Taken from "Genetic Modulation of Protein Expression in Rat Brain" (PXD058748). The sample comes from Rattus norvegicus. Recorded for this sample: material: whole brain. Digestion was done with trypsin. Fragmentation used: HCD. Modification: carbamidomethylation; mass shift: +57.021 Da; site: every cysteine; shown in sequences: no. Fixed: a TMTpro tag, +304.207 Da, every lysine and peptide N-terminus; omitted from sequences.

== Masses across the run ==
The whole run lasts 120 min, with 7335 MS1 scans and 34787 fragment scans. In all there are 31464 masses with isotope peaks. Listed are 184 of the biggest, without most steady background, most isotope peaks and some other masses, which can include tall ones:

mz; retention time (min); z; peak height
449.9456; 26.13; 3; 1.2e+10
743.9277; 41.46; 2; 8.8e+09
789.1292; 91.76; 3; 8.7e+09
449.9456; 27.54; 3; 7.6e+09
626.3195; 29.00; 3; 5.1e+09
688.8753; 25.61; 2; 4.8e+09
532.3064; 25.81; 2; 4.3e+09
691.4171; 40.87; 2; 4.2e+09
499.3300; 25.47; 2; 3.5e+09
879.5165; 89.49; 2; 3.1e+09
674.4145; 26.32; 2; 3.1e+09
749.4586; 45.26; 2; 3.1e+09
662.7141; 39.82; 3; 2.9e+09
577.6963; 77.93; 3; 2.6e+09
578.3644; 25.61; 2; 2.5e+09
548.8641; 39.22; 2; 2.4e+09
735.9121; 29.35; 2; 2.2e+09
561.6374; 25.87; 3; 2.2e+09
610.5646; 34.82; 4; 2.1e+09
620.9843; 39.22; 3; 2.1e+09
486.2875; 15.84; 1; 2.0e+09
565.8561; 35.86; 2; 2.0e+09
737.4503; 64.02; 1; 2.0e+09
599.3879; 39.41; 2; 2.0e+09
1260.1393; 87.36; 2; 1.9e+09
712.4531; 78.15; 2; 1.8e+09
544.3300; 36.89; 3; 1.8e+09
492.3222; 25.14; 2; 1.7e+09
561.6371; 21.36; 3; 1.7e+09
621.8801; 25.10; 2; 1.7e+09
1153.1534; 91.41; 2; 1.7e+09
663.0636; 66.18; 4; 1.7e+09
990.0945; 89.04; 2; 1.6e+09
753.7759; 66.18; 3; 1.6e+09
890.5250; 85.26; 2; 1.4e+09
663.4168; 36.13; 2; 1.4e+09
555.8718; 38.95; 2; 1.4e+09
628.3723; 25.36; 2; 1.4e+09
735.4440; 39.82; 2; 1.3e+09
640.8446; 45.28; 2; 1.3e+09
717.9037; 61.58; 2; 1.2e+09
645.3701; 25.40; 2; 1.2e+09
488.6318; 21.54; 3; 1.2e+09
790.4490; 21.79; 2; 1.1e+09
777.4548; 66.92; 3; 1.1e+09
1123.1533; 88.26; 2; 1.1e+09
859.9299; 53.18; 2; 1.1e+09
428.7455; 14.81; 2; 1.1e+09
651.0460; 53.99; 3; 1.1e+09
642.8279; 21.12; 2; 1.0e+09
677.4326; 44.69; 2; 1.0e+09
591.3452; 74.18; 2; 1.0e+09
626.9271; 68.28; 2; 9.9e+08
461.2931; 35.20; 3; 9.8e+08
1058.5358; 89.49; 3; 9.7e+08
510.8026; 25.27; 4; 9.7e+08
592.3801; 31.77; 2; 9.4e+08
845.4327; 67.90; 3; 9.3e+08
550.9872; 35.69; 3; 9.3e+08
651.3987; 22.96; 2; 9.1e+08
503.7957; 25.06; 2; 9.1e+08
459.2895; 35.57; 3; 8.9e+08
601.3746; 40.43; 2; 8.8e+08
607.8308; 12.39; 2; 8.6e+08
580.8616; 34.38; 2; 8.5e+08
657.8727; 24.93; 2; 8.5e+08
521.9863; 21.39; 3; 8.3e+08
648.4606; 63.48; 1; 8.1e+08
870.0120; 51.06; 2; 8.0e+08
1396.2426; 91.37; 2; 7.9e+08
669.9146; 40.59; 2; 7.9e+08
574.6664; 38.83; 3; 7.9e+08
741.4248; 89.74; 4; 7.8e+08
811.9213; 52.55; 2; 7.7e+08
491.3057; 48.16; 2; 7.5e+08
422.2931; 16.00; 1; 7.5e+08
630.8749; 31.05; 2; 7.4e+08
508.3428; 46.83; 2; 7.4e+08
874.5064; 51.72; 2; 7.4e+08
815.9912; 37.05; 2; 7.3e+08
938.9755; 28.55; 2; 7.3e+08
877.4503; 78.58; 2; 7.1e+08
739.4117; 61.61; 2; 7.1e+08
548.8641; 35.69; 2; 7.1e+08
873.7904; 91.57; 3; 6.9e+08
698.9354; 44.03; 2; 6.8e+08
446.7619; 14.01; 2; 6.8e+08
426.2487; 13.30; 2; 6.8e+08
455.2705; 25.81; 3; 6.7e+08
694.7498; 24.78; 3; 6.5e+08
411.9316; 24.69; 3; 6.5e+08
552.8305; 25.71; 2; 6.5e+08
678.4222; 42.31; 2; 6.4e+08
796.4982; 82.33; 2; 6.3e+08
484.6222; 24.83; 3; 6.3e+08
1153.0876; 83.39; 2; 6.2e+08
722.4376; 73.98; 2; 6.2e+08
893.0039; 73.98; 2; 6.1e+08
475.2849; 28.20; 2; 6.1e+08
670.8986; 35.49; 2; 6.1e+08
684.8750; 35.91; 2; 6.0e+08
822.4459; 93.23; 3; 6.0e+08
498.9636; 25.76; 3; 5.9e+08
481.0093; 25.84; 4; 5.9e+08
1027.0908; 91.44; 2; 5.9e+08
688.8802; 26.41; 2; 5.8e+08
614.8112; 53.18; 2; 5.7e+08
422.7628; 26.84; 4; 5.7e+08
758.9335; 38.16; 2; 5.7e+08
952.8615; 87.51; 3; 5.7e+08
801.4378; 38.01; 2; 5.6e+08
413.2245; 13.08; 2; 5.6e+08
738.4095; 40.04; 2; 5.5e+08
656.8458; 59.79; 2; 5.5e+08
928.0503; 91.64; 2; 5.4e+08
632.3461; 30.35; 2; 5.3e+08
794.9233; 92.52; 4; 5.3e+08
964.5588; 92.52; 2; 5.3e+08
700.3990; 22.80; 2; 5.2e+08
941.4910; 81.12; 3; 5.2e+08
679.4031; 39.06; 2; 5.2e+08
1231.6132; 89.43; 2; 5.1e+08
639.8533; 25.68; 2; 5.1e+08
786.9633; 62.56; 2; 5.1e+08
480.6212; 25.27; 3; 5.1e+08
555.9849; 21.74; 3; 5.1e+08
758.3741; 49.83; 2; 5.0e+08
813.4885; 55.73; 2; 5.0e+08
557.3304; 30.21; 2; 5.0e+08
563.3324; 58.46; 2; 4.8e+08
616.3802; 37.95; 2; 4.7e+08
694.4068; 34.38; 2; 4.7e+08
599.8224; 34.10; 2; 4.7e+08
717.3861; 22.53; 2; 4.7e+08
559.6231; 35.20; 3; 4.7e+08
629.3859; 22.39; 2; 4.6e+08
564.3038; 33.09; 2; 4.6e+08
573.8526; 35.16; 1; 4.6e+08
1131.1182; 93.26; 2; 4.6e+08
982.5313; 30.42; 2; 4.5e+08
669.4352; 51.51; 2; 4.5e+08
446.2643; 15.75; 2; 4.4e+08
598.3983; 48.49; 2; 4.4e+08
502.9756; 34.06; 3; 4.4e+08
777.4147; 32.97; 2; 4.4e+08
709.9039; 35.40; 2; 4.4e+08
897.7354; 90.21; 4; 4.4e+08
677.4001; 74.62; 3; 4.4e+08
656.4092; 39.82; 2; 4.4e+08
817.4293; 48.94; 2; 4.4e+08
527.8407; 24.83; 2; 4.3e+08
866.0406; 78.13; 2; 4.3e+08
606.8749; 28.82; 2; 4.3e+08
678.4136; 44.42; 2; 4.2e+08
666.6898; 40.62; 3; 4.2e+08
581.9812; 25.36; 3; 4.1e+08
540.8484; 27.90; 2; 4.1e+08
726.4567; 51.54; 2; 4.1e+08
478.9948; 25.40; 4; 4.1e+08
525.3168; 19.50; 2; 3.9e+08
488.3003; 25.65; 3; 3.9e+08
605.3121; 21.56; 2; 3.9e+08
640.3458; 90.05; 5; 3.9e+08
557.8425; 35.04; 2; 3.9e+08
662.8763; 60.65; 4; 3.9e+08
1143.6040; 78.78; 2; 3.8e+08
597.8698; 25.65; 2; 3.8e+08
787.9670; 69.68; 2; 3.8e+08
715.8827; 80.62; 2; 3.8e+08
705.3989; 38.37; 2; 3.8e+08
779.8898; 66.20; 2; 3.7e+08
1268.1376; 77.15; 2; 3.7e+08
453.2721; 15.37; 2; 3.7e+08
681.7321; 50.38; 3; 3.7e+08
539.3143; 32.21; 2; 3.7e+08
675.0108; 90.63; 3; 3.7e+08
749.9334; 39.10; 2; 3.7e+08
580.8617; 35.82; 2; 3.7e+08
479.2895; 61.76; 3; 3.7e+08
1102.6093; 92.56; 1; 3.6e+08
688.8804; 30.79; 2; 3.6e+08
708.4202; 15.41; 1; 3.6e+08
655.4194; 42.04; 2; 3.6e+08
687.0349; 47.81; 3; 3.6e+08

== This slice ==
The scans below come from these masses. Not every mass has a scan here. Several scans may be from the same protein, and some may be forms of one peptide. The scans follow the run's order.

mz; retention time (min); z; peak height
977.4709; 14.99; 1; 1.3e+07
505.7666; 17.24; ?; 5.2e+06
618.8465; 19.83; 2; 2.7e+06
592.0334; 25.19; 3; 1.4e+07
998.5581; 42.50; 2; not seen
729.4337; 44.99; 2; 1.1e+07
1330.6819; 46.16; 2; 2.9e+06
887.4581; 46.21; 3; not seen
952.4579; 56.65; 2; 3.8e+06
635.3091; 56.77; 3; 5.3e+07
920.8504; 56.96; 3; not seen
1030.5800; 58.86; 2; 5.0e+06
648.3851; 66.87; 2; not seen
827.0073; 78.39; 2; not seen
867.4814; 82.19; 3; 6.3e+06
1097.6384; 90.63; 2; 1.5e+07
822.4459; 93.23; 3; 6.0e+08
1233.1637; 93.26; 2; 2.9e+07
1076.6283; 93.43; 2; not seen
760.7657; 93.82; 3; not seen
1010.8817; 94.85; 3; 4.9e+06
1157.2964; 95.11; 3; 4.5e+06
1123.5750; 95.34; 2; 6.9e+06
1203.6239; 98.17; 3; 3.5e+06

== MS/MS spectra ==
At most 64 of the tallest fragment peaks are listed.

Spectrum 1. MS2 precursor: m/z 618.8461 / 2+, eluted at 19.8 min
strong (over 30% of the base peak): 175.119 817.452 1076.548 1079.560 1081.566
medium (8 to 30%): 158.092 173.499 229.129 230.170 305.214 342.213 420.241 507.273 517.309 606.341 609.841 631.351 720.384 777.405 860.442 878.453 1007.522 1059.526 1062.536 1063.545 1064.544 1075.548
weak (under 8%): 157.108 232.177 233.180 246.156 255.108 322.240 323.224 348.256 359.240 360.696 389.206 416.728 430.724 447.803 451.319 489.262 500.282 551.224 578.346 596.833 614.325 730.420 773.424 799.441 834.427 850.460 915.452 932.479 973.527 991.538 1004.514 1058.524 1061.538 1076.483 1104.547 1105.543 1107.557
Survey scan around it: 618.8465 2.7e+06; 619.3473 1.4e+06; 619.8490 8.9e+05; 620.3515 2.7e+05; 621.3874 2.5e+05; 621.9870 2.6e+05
Labelled peaks:
175.119,y1
246.156,y2
359.240,y3
517.309,y5
631.351,y6
730.420,y7
817.452,y8
420.241,b1
507.273,b2
606.341,b3
720.384,b4
777.405,b5
878.453,b6
991.538,b7
157.108,y1-H2O
158.092,y1-NH3
229.129,y2-NH3
342.213,y3-NH3
500.282,y5-NH3
614.325,y6-NH3
799.441,y8-H2O
489.262,b2-H2O
860.442,b6-H2O
973.527,b7-H2O
578.346,a3
850.460,a6
609.841,parent-H2O(2+)
305.214,whole tag
Best hit: DSVNGTLAR
Conf.: firm, 99%
Alternatives: none in contention
Protein: IQ motif and Sec7 domain ArfGEF 2 (Iqsec2, A0A8I6GKX8)

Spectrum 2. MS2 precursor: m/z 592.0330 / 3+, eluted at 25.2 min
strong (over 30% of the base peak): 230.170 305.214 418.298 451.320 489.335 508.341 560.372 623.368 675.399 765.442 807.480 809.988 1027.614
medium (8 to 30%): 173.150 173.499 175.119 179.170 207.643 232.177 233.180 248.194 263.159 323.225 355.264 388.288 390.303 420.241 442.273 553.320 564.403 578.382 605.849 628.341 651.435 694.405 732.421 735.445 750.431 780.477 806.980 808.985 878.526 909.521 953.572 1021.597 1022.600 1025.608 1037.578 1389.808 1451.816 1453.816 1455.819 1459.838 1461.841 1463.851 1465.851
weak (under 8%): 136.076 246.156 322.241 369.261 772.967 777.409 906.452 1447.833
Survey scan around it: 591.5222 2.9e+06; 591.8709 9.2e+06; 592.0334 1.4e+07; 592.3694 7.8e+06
Labelled peaks:
451.320,y1
564.403,y2
651.435,y3
780.477,y4
909.521,y5
1037.578,y6
369.261,b1(2+)
605.849,b5(2+)
305.214,whole tag
Best hit: KQEESLK
Conf.: good, 90%
Alternatives: none in contention
Protein: Dystrophin (Dmd, P11530) (or a close relative)

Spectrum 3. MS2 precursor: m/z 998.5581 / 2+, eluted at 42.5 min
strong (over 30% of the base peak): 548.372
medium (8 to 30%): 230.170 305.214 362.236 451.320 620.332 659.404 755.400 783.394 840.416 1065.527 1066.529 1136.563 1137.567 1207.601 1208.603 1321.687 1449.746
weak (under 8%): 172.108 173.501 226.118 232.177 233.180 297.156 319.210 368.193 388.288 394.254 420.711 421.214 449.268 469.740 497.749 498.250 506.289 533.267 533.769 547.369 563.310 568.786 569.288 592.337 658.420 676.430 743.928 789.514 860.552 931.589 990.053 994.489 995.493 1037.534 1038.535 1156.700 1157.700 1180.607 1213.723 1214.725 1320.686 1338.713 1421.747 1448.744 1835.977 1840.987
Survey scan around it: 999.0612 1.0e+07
Labelled peaks:
451.320,y1
548.372,y2
676.430,y3
789.514,y4
860.552,y5
931.589,y6
1156.700,y9
1213.723,y10
362.236,b1
449.268,b2
506.289,b3
563.310,b4
620.332,b5
783.394,b6
840.416,b7
994.489,b9
1065.527,b10
1136.563,b11
1207.601,b12
1320.686,b13
1448.744,b14
658.420,y3-H2O
659.404,y3-NH3
592.337,a5
755.400,a6
1037.534,a10
990.053,parent-NH3(2+)
226.118,int(QP)
297.156,int(PGAA)
368.193,int(PGAAA)
305.214,whole tag
995.493,b9 iso1
1038.535,a10 iso1
1066.529,b10 iso1
1137.567,b11 iso1
1157.700,y9 iso1
1321.687,b13 iso1
Best hit: GSGGGYGPGAAALQPK
Conf.: firm, 99%
Alternatives: none in contention
Protein: WAS/WASL interacting protein family, member 2 (Wipf2, D3ZUD3)

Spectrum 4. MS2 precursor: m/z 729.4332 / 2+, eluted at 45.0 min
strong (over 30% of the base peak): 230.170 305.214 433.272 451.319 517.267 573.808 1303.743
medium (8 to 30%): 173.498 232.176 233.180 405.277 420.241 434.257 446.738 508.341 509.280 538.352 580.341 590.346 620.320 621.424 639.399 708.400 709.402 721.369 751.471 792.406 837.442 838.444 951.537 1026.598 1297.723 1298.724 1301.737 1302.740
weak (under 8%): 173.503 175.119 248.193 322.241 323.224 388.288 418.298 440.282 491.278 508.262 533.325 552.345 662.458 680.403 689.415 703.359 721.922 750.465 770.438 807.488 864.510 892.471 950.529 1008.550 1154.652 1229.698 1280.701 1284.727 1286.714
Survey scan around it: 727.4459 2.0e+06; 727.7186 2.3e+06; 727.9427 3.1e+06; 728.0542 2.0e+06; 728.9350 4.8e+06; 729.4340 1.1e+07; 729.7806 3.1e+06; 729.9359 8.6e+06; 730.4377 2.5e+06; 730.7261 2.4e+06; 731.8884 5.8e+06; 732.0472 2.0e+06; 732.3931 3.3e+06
Labelled peaks:
451.319,y1
508.341,y2
621.424,y3
750.465,y4
433.272,b1
580.341,b2
708.400,b3
837.442,b4
950.529,b5
405.277,a1
552.345,a2
680.403,a3
305.214,whole tag
Best hit: QFQELGK
Conf.: firm, 98%
Alternatives: none in contention
Protein: Afamin (Afm, P36953)

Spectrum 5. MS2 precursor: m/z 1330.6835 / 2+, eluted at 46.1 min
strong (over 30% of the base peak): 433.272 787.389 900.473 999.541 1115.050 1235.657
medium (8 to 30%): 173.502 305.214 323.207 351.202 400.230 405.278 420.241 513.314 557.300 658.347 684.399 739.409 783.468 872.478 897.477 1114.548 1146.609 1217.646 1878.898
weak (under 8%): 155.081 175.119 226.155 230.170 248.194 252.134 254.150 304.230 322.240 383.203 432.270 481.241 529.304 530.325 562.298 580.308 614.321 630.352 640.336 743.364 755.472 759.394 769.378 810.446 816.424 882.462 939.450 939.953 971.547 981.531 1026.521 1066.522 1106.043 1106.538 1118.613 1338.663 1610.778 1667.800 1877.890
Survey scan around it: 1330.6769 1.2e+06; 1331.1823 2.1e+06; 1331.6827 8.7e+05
Labelled peaks:
175.119,y1
400.230,y3
513.314,y4
739.409,y6
810.446,y7
897.477,y8
1026.521,y9
1338.663,y12
1877.890,y18
939.450,y18(2+)
1114.548,y22(2+)
433.272,b1
530.325,b2
684.399,b4
783.468,b5
383.203,y3-NH3
1106.043,y22-NH3(2+)
405.278,a1
755.472,a5
252.134,int(PPG)
254.150,int(PGV)
351.202,int(PPGV)
562.298,int(PPGVPN)
305.214,whole tag
1106.538,y22-NH3(2+) iso1
Best hit: QPPGVPNGPSSPTNESAPELPQR
Conf.: firm, 99%
Alternatives: none in contention
Protein: WAS/WASL interacting protein family, member 2 (Wipf2, D3ZUD3)

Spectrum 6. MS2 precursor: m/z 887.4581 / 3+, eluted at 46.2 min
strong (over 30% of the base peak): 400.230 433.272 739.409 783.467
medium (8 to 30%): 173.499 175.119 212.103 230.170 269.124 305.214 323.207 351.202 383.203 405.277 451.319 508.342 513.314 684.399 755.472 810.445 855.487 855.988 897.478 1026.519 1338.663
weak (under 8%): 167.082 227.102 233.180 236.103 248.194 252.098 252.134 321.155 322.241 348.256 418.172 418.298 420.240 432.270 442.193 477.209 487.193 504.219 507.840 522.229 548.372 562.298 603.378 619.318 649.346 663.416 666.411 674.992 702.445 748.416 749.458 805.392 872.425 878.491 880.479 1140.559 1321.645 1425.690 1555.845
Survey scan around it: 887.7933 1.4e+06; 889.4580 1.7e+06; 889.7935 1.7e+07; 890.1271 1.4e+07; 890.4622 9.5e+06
The same neutral mass as scan 5, in a different charge state and at about the same time. The peaks in common include that scan's y1, y3, y4, y6, y7, y8, y9 and y12.
Labelled peaks:
175.119,y1
400.230,y3
513.314,y4
739.409,y6
810.445,y7
897.478,y8
1026.519,y9
1140.559,y10
1338.663,y12
1425.690,y13
805.392,y15(2+)
433.272,b1
684.399,b4
783.467,b5
383.203,y3-NH3
1321.645,y12-NH3
405.277,a1
755.472,a5
212.103,int(PN)
227.102,int(PE)
252.134,int(PPG)
269.124,int(PNG)
351.202,int(PPGV)
442.193,int(PTNE)
562.298,int(PPGVPN)
305.214,whole tag
Best hit: QPPGVPNGPSSPTNESAPELPQR
Conf.: firm, 99%
Alternatives: none in contention
Protein: WAS/WASL interacting protein family, member 2 (Wipf2, D3ZUD3)

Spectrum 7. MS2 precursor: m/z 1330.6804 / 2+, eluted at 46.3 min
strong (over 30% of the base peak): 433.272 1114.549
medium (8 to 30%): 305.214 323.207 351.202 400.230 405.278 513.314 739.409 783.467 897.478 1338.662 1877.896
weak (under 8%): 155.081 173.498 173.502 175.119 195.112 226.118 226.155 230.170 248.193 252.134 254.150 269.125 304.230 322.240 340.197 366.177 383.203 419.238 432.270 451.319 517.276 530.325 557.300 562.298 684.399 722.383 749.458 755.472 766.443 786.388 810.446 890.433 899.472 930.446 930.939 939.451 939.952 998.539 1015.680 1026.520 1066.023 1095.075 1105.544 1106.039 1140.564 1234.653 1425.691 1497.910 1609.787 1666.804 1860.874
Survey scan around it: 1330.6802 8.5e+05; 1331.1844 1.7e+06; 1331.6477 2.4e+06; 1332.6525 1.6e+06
The same precursor as scan 5 and at about the same time. The peaks in common include that scan's y6, y7, y8, y9, y12, y18, y18(2+) and y22(2+).
Labelled peaks:
175.119,y1
400.230,y3
513.314,y4
739.409,y6
810.446,y7
897.478,y8
1026.520,y9
1140.564,y10
1338.662,y12
1425.691,y13
1609.787,y15
1666.804,y16
1877.896,y18
939.451,y18(2+)
1066.023,y21(2+)
1114.549,y22(2+)
433.272,b1
530.325,b2
684.399,b4
783.467,b5
383.203,y3-NH3
722.383,y6-NH3
1860.874,y18-NH3
930.446,y18-H2O(2+)
930.939,y18-NH3(2+)
1105.544,y22-H2O(2+)
1106.039,y22-NH3(2+)
766.443,b5-NH3
405.278,a1
755.472,a5
155.081,int(PG)
195.112,int(PP)
226.118,int(PQ)
252.134,int(PPG)
254.150,int(PGV)
269.125,int(PNG)
351.202,int(PPGV)
366.177,int(PNGP)
562.298,int(PPGVPN)
305.214,whole tag
939.952,y18(2+) iso1
Best hit: QPPGVPNGPSSPTNESAPELPQR
Conf.: firm, 99%
Alternatives: none in contention
Protein: WAS/WASL interacting protein family, member 2 (Wipf2, D3ZUD3)

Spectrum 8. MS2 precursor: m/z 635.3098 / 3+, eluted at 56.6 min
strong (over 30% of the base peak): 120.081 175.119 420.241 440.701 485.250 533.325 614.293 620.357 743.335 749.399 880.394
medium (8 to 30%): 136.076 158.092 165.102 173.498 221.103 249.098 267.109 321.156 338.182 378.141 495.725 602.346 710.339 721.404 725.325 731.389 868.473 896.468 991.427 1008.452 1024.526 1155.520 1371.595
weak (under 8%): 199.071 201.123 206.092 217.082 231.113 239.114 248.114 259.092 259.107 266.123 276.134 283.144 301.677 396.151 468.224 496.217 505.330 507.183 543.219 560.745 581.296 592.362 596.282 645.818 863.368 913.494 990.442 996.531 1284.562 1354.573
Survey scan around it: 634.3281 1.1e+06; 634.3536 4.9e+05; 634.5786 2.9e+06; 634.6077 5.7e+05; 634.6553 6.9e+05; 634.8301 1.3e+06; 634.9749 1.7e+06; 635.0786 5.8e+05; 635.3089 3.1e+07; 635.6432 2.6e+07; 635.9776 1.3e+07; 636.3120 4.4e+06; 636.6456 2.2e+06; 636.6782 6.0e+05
Labelled peaks:
175.119,y1
338.182,y2
485.250,y3
614.293,y4
743.335,y5
880.394,y6
440.701,y6(2+)
1008.452,y7
1155.520,y8
1284.562,y9
1371.595,y10
420.241,b1
533.325,b2
620.357,b3
749.399,b4
896.468,b5
1024.526,b6
581.296,b7(2+)
645.818,b8(2+)
710.339,b9(2+)
158.092,y1-NH3
321.156,y2-NH3
468.224,y3-NH3
596.282,y4-H2O
725.325,y5-H2O
863.368,y6-NH3
990.442,y7-H2O
991.427,y7-NH3
495.725,y7-H2O(2+)
496.217,y7-NH3(2+)
1354.573,y10-NH3
602.346,b3-H2O
731.389,b4-H2O
505.330,a2
592.362,a3
721.404,a4
868.473,a5
996.531,a6
199.071,int(SE-H2O)
201.123,int(IS)
217.082,int(SE)
239.114,int(HE-CO)
249.098,int(HE-H2O)
259.092,int(EE)
266.123,int(QH)
267.109,int(HE)
276.134,int(FQ)
378.141,int(HEE-H2O)
396.151,int(HEE)
543.219,int(HEEF)
120.081,immonium F
136.076,immonium Y
Best hit: DISEFQHEEFYR
Conf.: firm, 99%
Alternatives: none in contention
Protein: Heat shock protein 75 kDa, mitochondrial (Trap1, Q5XHZ0)

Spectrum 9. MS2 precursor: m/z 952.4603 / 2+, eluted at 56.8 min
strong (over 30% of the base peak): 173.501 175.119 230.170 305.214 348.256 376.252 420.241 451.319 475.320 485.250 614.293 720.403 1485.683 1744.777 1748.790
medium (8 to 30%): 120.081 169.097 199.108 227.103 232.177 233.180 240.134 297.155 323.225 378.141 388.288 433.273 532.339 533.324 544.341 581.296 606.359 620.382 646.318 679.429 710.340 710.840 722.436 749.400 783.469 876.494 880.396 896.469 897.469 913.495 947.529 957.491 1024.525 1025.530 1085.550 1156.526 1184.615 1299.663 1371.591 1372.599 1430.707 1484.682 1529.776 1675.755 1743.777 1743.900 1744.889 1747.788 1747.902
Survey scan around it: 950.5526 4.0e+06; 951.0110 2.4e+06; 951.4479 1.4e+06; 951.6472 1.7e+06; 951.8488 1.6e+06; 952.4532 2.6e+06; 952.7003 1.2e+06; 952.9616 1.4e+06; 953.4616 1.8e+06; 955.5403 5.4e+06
The same neutral mass as scan 8, in a different charge state and at about the same time. Shared peaks include scan 8's b6, b7(2+), b9(2+), y1, y3, y4, y6 and y10.
Labelled peaks:
175.119,y1
485.250,y3
614.293,y4
880.396,y6
1371.591,y10
1484.682,y11
420.241,b1
533.324,b2
749.400,b4
896.469,b5
1024.525,b6
581.296,b7(2+)
710.340,b9(2+)
120.081,immonium F
305.214,whole tag
710.840,b9(2+) iso1
897.469,b5 iso1
Best hit: DISEFQHEEFYR
Conf.: firm, 99%
Alternatives: none in contention
Protein: Heat shock protein 75 kDa, mitochondrial (Trap1, Q5XHZ0)

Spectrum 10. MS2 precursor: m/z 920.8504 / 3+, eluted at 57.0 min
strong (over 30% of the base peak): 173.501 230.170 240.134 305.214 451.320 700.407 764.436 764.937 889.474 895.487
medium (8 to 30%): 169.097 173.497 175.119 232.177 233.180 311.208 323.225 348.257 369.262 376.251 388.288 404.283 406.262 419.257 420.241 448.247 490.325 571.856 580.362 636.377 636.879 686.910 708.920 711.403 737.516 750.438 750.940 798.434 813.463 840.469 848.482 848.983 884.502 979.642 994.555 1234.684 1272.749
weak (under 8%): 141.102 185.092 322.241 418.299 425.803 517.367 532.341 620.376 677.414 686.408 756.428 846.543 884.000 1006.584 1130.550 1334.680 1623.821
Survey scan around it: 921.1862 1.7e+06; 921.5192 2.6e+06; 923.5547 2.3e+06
Labelled peaks:
451.320,y1
580.362,y2
711.403,y3
798.434,y4
895.487,y5
448.247,y5(2+)
994.555,y6
737.516,b1
369.262,b1(2+)
425.803,b2(2+)
979.642,b3
490.325,b3(2+)
571.856,b4(2+)
636.377,b5(2+)
700.407,b6(2+)
764.436,b7(2+)
848.482,b9(2+)
884.000,b10(2+)
240.134,int(PAA)
305.214,whole tag
636.879,b5(2+) iso1
764.937,b7(2+) iso1
848.983,b9(2+) iso1
884.502,b10(2+) iso1
Best hit: KIEYEQQPAAVPSMEK
Conf.: firm, 99%
Alternatives: none in contention
Protein: SH3 and multiple ankyrin repeat domains protein 1 (Shank1, Q9WV48)

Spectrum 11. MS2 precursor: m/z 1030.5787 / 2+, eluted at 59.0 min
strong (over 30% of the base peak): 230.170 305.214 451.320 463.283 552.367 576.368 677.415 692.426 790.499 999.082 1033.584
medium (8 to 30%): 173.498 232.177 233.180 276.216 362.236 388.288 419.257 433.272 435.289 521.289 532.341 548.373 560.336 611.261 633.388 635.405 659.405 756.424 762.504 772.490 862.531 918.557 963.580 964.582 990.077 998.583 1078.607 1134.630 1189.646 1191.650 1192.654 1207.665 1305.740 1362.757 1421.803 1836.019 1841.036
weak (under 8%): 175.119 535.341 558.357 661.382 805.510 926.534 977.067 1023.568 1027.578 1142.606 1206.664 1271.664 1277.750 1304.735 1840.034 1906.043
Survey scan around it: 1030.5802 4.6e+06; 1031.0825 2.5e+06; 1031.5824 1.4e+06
Labelled peaks:
451.320,y1
552.367,y2
756.424,y4
926.534,y6
1027.578,y7
1142.606,y8
362.236,b1
463.283,b2
576.368,b3
677.415,b4
790.499,b5
918.557,b6
1033.584,b7
1134.630,b8
1191.650,b9
1304.735,b10
535.341,y2-NH3
635.405,y3-CH4SO
692.426,y4-CH4SO
805.510,y5-CH4SO
862.531,y6-CH4SO
963.580,y7-CH4SO
1078.607,y8-CH4SO
1206.664,y9-CH4SO
558.357,b3-H2O
659.405,b4-H2O
772.490,b5-H2O
435.289,a2
548.373,a3
762.504,a5
998.583,parent-CH4SO(2+)
305.214,whole tag
1192.654,b9 iso1
1305.740,b10 iso1
Best hit: GTITIQDTGIGM[Oxidation]TK
Conf.: firm, 99%
Alternatives: none in contention
Protein: Heat shock protein 75 kDa, mitochondrial (Trap1, Q5XHZ0)

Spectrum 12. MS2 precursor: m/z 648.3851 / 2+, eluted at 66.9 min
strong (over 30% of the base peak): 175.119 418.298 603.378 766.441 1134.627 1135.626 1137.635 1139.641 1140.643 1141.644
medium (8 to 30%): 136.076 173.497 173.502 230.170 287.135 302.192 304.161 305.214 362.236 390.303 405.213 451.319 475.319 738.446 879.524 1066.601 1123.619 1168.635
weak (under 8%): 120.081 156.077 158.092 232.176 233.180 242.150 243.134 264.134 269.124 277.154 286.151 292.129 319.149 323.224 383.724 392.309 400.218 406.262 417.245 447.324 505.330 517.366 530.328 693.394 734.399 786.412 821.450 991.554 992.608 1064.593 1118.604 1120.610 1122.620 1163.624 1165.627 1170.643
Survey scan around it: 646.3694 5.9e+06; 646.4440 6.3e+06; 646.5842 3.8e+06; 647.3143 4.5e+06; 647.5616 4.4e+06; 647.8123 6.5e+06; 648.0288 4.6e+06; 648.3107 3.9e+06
Labelled peaks:
175.119,y1
304.161,y2
417.245,y3
530.328,y4
693.394,y5
821.450,y6
362.236,b1
475.319,b2
603.378,b3
766.441,b4
879.524,b5
992.608,b6
158.092,y1-NH3
286.151,y2-H2O
287.135,y2-NH3
400.218,y3-NH3
447.324,a2
738.446,a4
405.213,int(IQY)
136.076,immonium Y
305.214,whole tag
Best hit: GIQYLIER
Conf.: firm, 99%
Alternatives: none in contention
Protein: IQ motif and Sec7 domain ArfGEF 2 (Iqsec2, A0A8I6GKX8)

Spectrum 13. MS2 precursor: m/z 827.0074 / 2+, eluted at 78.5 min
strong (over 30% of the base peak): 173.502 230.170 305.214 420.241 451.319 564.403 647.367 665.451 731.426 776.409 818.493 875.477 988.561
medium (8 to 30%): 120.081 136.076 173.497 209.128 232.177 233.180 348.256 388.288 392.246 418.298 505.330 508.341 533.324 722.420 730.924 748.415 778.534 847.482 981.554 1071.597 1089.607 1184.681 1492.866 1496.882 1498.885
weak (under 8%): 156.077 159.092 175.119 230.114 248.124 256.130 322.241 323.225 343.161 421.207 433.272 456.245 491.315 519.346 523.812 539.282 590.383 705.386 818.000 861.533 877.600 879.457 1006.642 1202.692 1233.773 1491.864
Labelled peaks:
451.319,y1
564.403,y2
665.451,y3
778.534,y4
877.600,y5
1006.642,y6
1233.773,y8
420.241,b1
533.324,b2
647.367,b3
776.409,b4
875.477,b5
988.561,b6
1089.607,b7
1202.692,b8
1071.597,b7-H2O
1184.681,b8-H2O
392.246,a1
505.330,a2
748.415,a4
847.482,a5
818.000,parent-H2O(2+)
818.493,parent-NH3(2+)
343.161,int(NEV)
456.245,int(LNEV)
305.214,whole tag
Best hit: DLNEVITIK
Conf.: firm, 99%
Alternatives: none in contention
Protein: Golgin B1 (Golgb1, G3V6A8)

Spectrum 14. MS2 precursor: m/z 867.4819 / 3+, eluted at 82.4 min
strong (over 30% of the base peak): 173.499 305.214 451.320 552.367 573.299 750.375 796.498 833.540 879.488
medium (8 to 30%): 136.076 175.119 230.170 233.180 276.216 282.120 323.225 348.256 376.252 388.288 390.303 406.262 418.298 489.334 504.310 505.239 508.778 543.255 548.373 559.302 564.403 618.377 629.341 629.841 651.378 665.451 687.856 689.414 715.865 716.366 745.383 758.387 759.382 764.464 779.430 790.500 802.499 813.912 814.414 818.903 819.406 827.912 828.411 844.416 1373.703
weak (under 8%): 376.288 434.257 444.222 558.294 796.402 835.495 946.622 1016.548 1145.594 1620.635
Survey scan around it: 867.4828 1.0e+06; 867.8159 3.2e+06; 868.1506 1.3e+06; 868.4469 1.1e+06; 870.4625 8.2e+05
Labelled peaks:
451.320,y1
552.367,y2
665.451,y3
833.540,y5
946.622,y6
376.252,b1
504.310,b2
651.378,b3
764.464,b4
879.488,b5
1016.548,b6
508.778,b6(2+)
1145.594,b7
573.299,b7(2+)
629.841,b8(2+)
1373.703,b9
715.865,b10(2+)
759.382,b11(2+)
827.912,b12(2+)
750.375,b11-H2O(2+)
818.903,b12-H2O(2+)
348.256,a1
282.120,int(GSH)
305.214,whole tag
716.366,b10(2+) iso1
819.406,b12-H2O(2+) iso1
828.411,b12(2+) iso1
Best hit: AQFLDHEIDGSHLPALTK
Conf.: firm, 99%
Alternatives: none in contention
Protein: SH3 and multiple ankyrin repeat domains protein 1 (Shank1, Q9WV48)

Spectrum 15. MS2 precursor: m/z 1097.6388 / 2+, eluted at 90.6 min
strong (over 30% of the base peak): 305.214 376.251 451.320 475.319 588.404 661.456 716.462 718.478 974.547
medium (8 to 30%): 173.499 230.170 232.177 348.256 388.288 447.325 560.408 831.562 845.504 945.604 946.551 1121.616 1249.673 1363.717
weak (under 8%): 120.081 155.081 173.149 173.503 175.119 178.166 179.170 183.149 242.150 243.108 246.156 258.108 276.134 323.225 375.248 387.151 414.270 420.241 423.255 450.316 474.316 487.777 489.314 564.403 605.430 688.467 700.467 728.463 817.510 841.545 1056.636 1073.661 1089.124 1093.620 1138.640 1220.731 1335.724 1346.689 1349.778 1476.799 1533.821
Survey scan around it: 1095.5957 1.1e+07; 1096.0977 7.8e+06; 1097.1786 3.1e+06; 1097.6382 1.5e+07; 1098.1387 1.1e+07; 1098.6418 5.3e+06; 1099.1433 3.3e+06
Labelled peaks:
451.320,y1
564.403,y2
661.456,y3
718.478,y4
831.562,y5
945.604,y6
1073.661,y7
1220.731,y8
1349.778,y9
376.251,b1
475.319,b2
588.404,b3
716.462,b4
845.504,b5
974.547,b6
1121.616,b7
1249.673,b8
1363.717,b9
1476.799,b10
1533.821,b11
700.467,y4-H2O
1056.636,y7-NH3
1346.689,b9-NH3
348.256,a1
447.325,a2
560.408,a3
688.467,a4
817.510,a5
946.551,a6
1093.620,a7
1335.724,a9
1089.124,parent-NH3(2+)
155.081,int(GP)
242.150,int(IQ)
243.108,int(QN)
258.108,int(QE)
276.134,int(FQ)
387.151,int(QEE)
120.081,immonium F
305.214,whole tag
Best hit: AVIQEEFQNLGPIK
Conf.: firm, 99%
Alternatives: none in contention
Protein: Na(+)/dicarboxylate cotransporter 3 (Slc13a3, Q9Z0Z5)

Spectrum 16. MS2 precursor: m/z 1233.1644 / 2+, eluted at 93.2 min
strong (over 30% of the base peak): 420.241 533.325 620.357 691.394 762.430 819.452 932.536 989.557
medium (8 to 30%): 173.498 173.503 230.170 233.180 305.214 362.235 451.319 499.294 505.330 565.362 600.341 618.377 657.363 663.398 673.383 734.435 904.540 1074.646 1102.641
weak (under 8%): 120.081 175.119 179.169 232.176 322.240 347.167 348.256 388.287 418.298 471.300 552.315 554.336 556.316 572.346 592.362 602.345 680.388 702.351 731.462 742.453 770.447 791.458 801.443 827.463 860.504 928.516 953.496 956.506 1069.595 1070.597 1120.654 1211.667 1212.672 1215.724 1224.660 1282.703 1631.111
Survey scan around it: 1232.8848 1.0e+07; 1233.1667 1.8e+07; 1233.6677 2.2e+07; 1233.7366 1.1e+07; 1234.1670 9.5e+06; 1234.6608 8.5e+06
Labelled peaks:
451.319,y1
565.362,y2
680.388,y3
362.235,b1
499.294,b2
600.341,b3
657.363,b4
770.447,b5
827.463,b6
956.506,b7
1069.595,b8
1211.667,b10
1282.703,b11
471.300,a2
572.346,a3
742.453,a5
928.516,a7
1224.660,parent-NH3(2+)
120.081,immonium F
305.214,whole tag
1212.672,b10 iso1
Best hit: GHTGIGELAAALNEFDNK
Conf.: good, 90%
Alternatives: none in contention
Protein: Catenin alpha-2 (Ctnna2, A0ABK0LFY4)

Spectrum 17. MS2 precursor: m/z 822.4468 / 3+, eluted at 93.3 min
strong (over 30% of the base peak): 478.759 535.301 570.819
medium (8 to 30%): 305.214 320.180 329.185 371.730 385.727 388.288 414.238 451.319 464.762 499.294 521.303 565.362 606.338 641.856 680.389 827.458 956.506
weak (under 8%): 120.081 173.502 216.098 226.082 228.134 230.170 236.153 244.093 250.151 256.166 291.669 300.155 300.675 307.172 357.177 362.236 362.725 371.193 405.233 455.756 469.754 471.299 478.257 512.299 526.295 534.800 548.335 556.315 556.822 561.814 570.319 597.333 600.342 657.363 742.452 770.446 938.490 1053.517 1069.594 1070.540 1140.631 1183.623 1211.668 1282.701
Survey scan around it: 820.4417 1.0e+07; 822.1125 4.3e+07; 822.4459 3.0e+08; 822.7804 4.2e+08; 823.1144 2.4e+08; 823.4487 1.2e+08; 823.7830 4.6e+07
Same neutral mass as scan 16, in a different charge state and at about the same time. Recurring here: scan 16's b5, b7, b8, b10, b11, y1, y2 and y3.
Labelled peaks:
451.319,y1
565.362,y2
680.389,y3
1070.540,y6
1183.623,y7
362.236,b1
499.294,b2
250.151,b2(2+)
600.342,b3
300.675,b3(2+)
657.363,b4
329.185,b4(2+)
770.446,b5
385.727,b5(2+)
414.238,b6(2+)
956.506,b7
478.759,b7(2+)
1069.594,b8
535.301,b8(2+)
1140.631,b9
570.819,b9(2+)
1211.668,b10
606.338,b10(2+)
1282.701,b11
641.856,b11(2+)
548.335,y2-NH3
1053.517,y6-NH3
291.669,b3-H2O(2+)
320.180,b4-H2O(2+)
405.233,b6-H2O(2+)
469.754,b7-H2O(2+)
526.295,b8-H2O(2+)
561.814,b9-H2O(2+)
597.333,b10-H2O(2+)
471.299,a2
742.452,a5
216.098,int(NE-CO)
226.082,int(NE-H2O)
228.134,int(LN)
244.093,int(NE)
256.166,int(LAA)
300.155,int(IGE)
357.177,int(LNE)
371.193,int(GELA)
120.081,immonium F
305.214,whole tag
Best hit: GHTGIGELAAALNEFDNK
Conf.: firm, 99%
Alternatives: none in contention
Protein: Catenin alpha-2 (Ctnna2, A0ABK0LFY4)

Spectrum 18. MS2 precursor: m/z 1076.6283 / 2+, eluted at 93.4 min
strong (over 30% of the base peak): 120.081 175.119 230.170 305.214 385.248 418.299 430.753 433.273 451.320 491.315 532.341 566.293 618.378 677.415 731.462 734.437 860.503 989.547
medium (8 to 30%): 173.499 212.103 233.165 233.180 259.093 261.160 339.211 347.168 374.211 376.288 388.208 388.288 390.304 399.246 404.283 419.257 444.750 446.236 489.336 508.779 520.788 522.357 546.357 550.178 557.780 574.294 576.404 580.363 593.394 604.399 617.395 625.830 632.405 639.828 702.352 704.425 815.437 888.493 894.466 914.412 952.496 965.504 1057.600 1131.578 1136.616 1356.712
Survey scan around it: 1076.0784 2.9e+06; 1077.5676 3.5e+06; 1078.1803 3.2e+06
Labelled peaks:
451.320,y1
522.357,y2
593.394,y3
418.299,b1
546.357,b2
617.395,b3
704.425,b4
390.304,a1
305.214,whole tag
Best hit: LQASLESEVNALAAK
Conf.: firm, 99%
Alternatives: none in contention
Protein: Ankycorbin (Rai14, Q5U312)

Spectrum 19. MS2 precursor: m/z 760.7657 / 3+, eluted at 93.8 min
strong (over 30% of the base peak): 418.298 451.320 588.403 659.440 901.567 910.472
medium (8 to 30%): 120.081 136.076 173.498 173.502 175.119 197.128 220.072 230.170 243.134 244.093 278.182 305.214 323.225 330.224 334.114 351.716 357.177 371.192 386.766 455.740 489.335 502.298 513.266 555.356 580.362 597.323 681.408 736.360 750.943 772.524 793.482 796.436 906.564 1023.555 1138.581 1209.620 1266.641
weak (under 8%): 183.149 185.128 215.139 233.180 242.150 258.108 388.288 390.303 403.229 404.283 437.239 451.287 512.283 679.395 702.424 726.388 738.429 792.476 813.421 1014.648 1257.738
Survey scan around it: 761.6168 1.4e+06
Labelled peaks:
175.119,y1
403.229,y3
502.298,y4
726.388,y6
813.421,y7
910.472,y8
455.740,y8(2+)
1023.555,y9
512.283,y9(2+)
1138.581,y10
1209.620,y11
1266.641,y12
418.298,b1
489.335,b2
588.403,b3
659.440,b4
772.524,b5
901.567,b6
1014.648,b7
1257.738,b10
390.303,a1
185.128,int(AL)
215.139,int(LE-CO)
242.150,int(AVA)
243.134,int(LE)
244.093,int(GAD)
357.177,int(IGAD)
371.192,int(EIGA)
305.214,whole tag
Best hit: IAVALEIGADLPSSHVIDR
Conf.: firm, 99%
Alternatives: none in contention
Protein: Protein arginine N-methyltransferase 5 (Prmt5, A6KGU5)

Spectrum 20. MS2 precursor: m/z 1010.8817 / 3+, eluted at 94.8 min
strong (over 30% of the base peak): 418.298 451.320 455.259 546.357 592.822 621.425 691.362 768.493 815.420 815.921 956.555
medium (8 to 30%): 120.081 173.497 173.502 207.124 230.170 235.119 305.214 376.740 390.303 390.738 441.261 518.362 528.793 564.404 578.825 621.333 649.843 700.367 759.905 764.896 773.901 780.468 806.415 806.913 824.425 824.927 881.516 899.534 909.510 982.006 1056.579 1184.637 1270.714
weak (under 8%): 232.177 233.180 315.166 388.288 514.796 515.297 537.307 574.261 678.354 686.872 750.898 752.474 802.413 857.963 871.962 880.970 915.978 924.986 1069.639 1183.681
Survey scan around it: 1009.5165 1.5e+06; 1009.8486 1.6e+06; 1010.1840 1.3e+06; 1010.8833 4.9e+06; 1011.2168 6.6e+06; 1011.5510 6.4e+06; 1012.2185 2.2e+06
Labelled peaks:
451.320,y1
564.404,y2
621.425,y3
768.493,y4
899.534,y5
956.555,y6
1069.639,y7
1183.681,y8
1270.714,y9
418.298,b1
546.357,b2
780.468,b4
390.738,b4(2+)
909.510,b5
455.259,b5(2+)
1056.579,b6
528.793,b6(2+)
1184.637,b7
592.822,b7(2+)
621.333,b8(2+)
649.843,b9(2+)
700.367,b10(2+)
773.901,b11(2+)
824.425,b12(2+)
880.970,b13(2+)
691.362,b10-H2O(2+)
764.896,b11-H2O(2+)
815.420,b12-H2O(2+)
871.962,b13-H2O(2+)
915.978,b14-NH3(2+)
390.303,a1
518.362,a2
752.474,a4
881.516,a5
207.124,int(PH-CO)
235.119,int(PH)
315.166,int(ISN)
120.081,immonium F
305.214,whole tag
815.921,b12-H2O(2+) iso1
824.927,b12(2+) iso1
Best hit: LQPHEFQGGTFTISNLGMFGIK
Conf.: firm, 99%
Alternatives: none in contention
Protein: Dihydrolipoyllysine-residue acetyltransferase component of pyruvate dehydrogenase complex, mitochondrial (Dlat, P08461)

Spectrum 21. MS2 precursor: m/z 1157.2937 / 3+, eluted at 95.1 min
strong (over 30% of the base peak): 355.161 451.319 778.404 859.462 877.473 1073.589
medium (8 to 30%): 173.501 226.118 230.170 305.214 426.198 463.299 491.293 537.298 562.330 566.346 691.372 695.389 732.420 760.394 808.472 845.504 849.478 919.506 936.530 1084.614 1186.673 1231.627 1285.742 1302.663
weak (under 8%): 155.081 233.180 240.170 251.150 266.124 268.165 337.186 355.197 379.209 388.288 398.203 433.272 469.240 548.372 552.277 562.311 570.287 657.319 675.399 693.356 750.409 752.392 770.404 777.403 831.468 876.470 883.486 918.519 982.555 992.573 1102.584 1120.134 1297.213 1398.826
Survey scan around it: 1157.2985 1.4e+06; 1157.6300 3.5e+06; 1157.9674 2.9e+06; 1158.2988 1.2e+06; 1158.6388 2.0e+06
Labelled peaks:
451.319,y1
566.346,y2
695.389,y3
808.472,y4
936.530,y5
1073.589,y6
537.298,y6(2+)
1186.673,y7
1285.742,y8
1398.826,y9
1084.614,y17(2+)
1120.134,y18(2+)
1297.213,y21(2+)
491.293,b1
562.330,b2
691.372,b3
778.404,b4
877.473,b5
1102.584,b7
1231.627,b8
1302.663,b9
918.519,y5-H2O
919.506,y5-NH3
760.394,b4-H2O
859.462,b5-H2O
463.299,a1
750.409,a4
849.478,a5
155.081,int(PG)
226.118,int(PQ)
251.150,int(LH)
266.124,int(HQ)
268.165,int(PGL)
355.161,int(PQE)
355.197,int(PGLS)
379.209,int(LHQ)
426.198,int(PQEA)
469.240,int(PGLSN)
570.287,int(PGLSNT)
305.214,whole tag
Best hit: WAESVPQEAPGLSNTSLIVLHQLEDK
Conf.: firm, 99%
Alternatives: none in contention
Protein: Nuclear pore complex protein Nup133 (Nup133, D3Z8B2)

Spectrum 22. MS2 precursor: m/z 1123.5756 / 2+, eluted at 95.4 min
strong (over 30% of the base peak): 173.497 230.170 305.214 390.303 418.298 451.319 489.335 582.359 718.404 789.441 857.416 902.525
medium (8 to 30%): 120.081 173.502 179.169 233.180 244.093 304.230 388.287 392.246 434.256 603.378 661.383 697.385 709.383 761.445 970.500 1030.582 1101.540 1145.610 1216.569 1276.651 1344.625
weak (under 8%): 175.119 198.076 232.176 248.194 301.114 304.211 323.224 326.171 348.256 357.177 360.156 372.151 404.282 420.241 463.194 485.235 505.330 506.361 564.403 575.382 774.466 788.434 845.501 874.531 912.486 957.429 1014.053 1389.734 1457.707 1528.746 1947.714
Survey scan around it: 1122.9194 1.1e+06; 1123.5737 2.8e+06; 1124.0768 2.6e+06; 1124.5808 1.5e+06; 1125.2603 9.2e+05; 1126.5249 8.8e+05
Labelled peaks:
451.319,y1
582.359,y2
697.385,y3
857.416,y4
970.500,y5
1101.540,y6
1216.569,y7
1344.625,y8
1457.707,y9
1528.746,y10
418.298,b1
489.335,b2
603.378,b3
718.404,b4
789.441,b5
902.525,b6
1030.582,b7
1145.610,b8
1276.651,b9
1389.734,b10
390.303,a1
575.382,a3
761.445,a5
874.531,a6
244.093,int(QD)
301.114,int(AND)
357.177,int(IQD)
360.156,int(DML)
372.151,int(ANDA)
305.214,whole tag
Best hit: IANDAIQDMLCDMK
Conf.: firm, 99%
Alternatives: none in contention
Protein: Afamin (Afm, P36953)

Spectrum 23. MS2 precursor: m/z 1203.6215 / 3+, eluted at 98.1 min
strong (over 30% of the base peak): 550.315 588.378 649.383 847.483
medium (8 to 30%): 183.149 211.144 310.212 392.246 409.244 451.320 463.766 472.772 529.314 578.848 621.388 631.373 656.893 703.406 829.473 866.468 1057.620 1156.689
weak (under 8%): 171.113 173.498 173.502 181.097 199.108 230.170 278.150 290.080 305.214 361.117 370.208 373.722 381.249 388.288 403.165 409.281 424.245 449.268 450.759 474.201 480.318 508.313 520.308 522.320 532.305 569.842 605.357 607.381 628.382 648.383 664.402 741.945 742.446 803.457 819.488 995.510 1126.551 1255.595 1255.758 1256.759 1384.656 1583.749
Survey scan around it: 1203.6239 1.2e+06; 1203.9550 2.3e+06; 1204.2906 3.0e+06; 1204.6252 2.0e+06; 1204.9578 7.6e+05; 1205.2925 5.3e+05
Labelled peaks:
451.320,y1
588.378,y2
703.406,y3
866.468,y4
995.510,y5
1126.551,y6
1255.595,y7
392.246,b1
449.268,b2
550.315,b3
649.383,b4
847.483,b6
1057.620,b8
1156.689,b9
1255.758,b10
532.305,b3-H2O
631.373,b4-H2O
829.473,b6-H2O
522.320,a3
621.388,a4
819.488,a6
171.113,int(GL)
181.097,int(PT-H2O)
183.149,int(PL-CO)
199.108,int(PT)
211.144,int(PL)
290.080,int(CE)
310.212,int(PLV)
361.117,int(ACE)
403.165,int(CEL)
409.244,int(PTPL)
409.281,int(PLVV)
474.201,int(ACEL)
508.313,int(PTPLV)
607.381,int(PTPLVV)
305.214,whole tag
1256.759,b10 iso1
Best hit: SGTVPTPLVVGLGAACELAQQEMEYDHK
Conf.: firm, 99%
Alternatives: none in contention
Protein: Cysteine desulfurase (Nfs1, Q99P39)

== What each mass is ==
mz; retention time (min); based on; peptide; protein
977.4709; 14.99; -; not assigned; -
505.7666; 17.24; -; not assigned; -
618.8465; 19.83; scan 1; DSVNGTLAR; Iqsec2
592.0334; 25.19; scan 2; KQEESLK; Dmd (or a close relative)
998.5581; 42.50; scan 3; GSGGGYGPGAAALQPK; Wipf2
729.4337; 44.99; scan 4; QFQELGK; Afm
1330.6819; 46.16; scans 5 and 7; QPPGVPNGPSSPTNESAPELPQR; Wipf2
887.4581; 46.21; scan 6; QPPGVPNGPSSPTNESAPELPQR; Wipf2
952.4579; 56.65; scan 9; DISEFQHEEFYR; Trap1
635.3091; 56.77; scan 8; DISEFQHEEFYR; Trap1
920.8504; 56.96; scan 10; KIEYEQQPAAVPSMEK; Shank1
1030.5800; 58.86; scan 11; GTITIQDTGIGM[Oxidation]TK; Trap1
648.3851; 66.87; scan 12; GIQYLIER; Iqsec2
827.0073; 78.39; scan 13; DLNEVITIK; Golgb1
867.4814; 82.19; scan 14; AQFLDHEIDGSHLPALTK; Shank1
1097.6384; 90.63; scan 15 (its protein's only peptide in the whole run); AVIQEEFQNLGPIK; Slc13a3 (rests on one peptide)
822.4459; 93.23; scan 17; GHTGIGELAAALNEFDNK; Ctnna2
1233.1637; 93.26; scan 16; GHTGIGELAAALNEFDNK; Ctnna2
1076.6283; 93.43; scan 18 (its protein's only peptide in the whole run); LQASLESEVNALAAK; Rai14 (rests on one peptide)
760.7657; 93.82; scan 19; IAVALEIGADLPSSHVIDR; Prmt5
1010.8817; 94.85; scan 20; LQPHEFQGGTFTISNLGMFGIK; Dlat
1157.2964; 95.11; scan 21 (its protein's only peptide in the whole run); WAESVPQEAPGLSNTSLIVLHQLEDK; Nup133 (rests on one peptide)
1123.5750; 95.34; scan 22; IANDAIQDMLCDMK; Afm
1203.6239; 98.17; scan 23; SGTVPTPLVVGLGAACELAQQEMEYDHK; Nfs1

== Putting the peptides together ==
- Scans 1 and 12: 2 peptides of IQ motif and Sec7 domain ArfGEF 2 (Iqsec2, A0A8I6GKX8). These scans cover residues 771-778 and 1114-1122 of its 1488 residues.
- Scans 3, 5, 6 and 7: 2 peptides of WAS/WASL interacting protein family, member 2 (Wipf2, D3ZUD3). These scans cover residues 69-84 and 257-279 of its 440 residues.
- Scans 4 and 22: 2 peptides of Afamin (Afm, P36953). These scans cover residues 89-102 and 418-424 of its 608 residues.
- Scans 8, 9 and 11: 2 peptides of Heat shock protein 75 kDa, mitochondrial (Trap1, Q5XHZ0). These scans cover residues 154-167 and 307-318 of its 706 residues.
- Scans 10 and 14: 2 peptides of SH3 and multiple ankyrin repeat domains protein 1 (Shank1, Q9WV48). These scans cover residues 803-818 and 2123-2140 of its 2167 residues.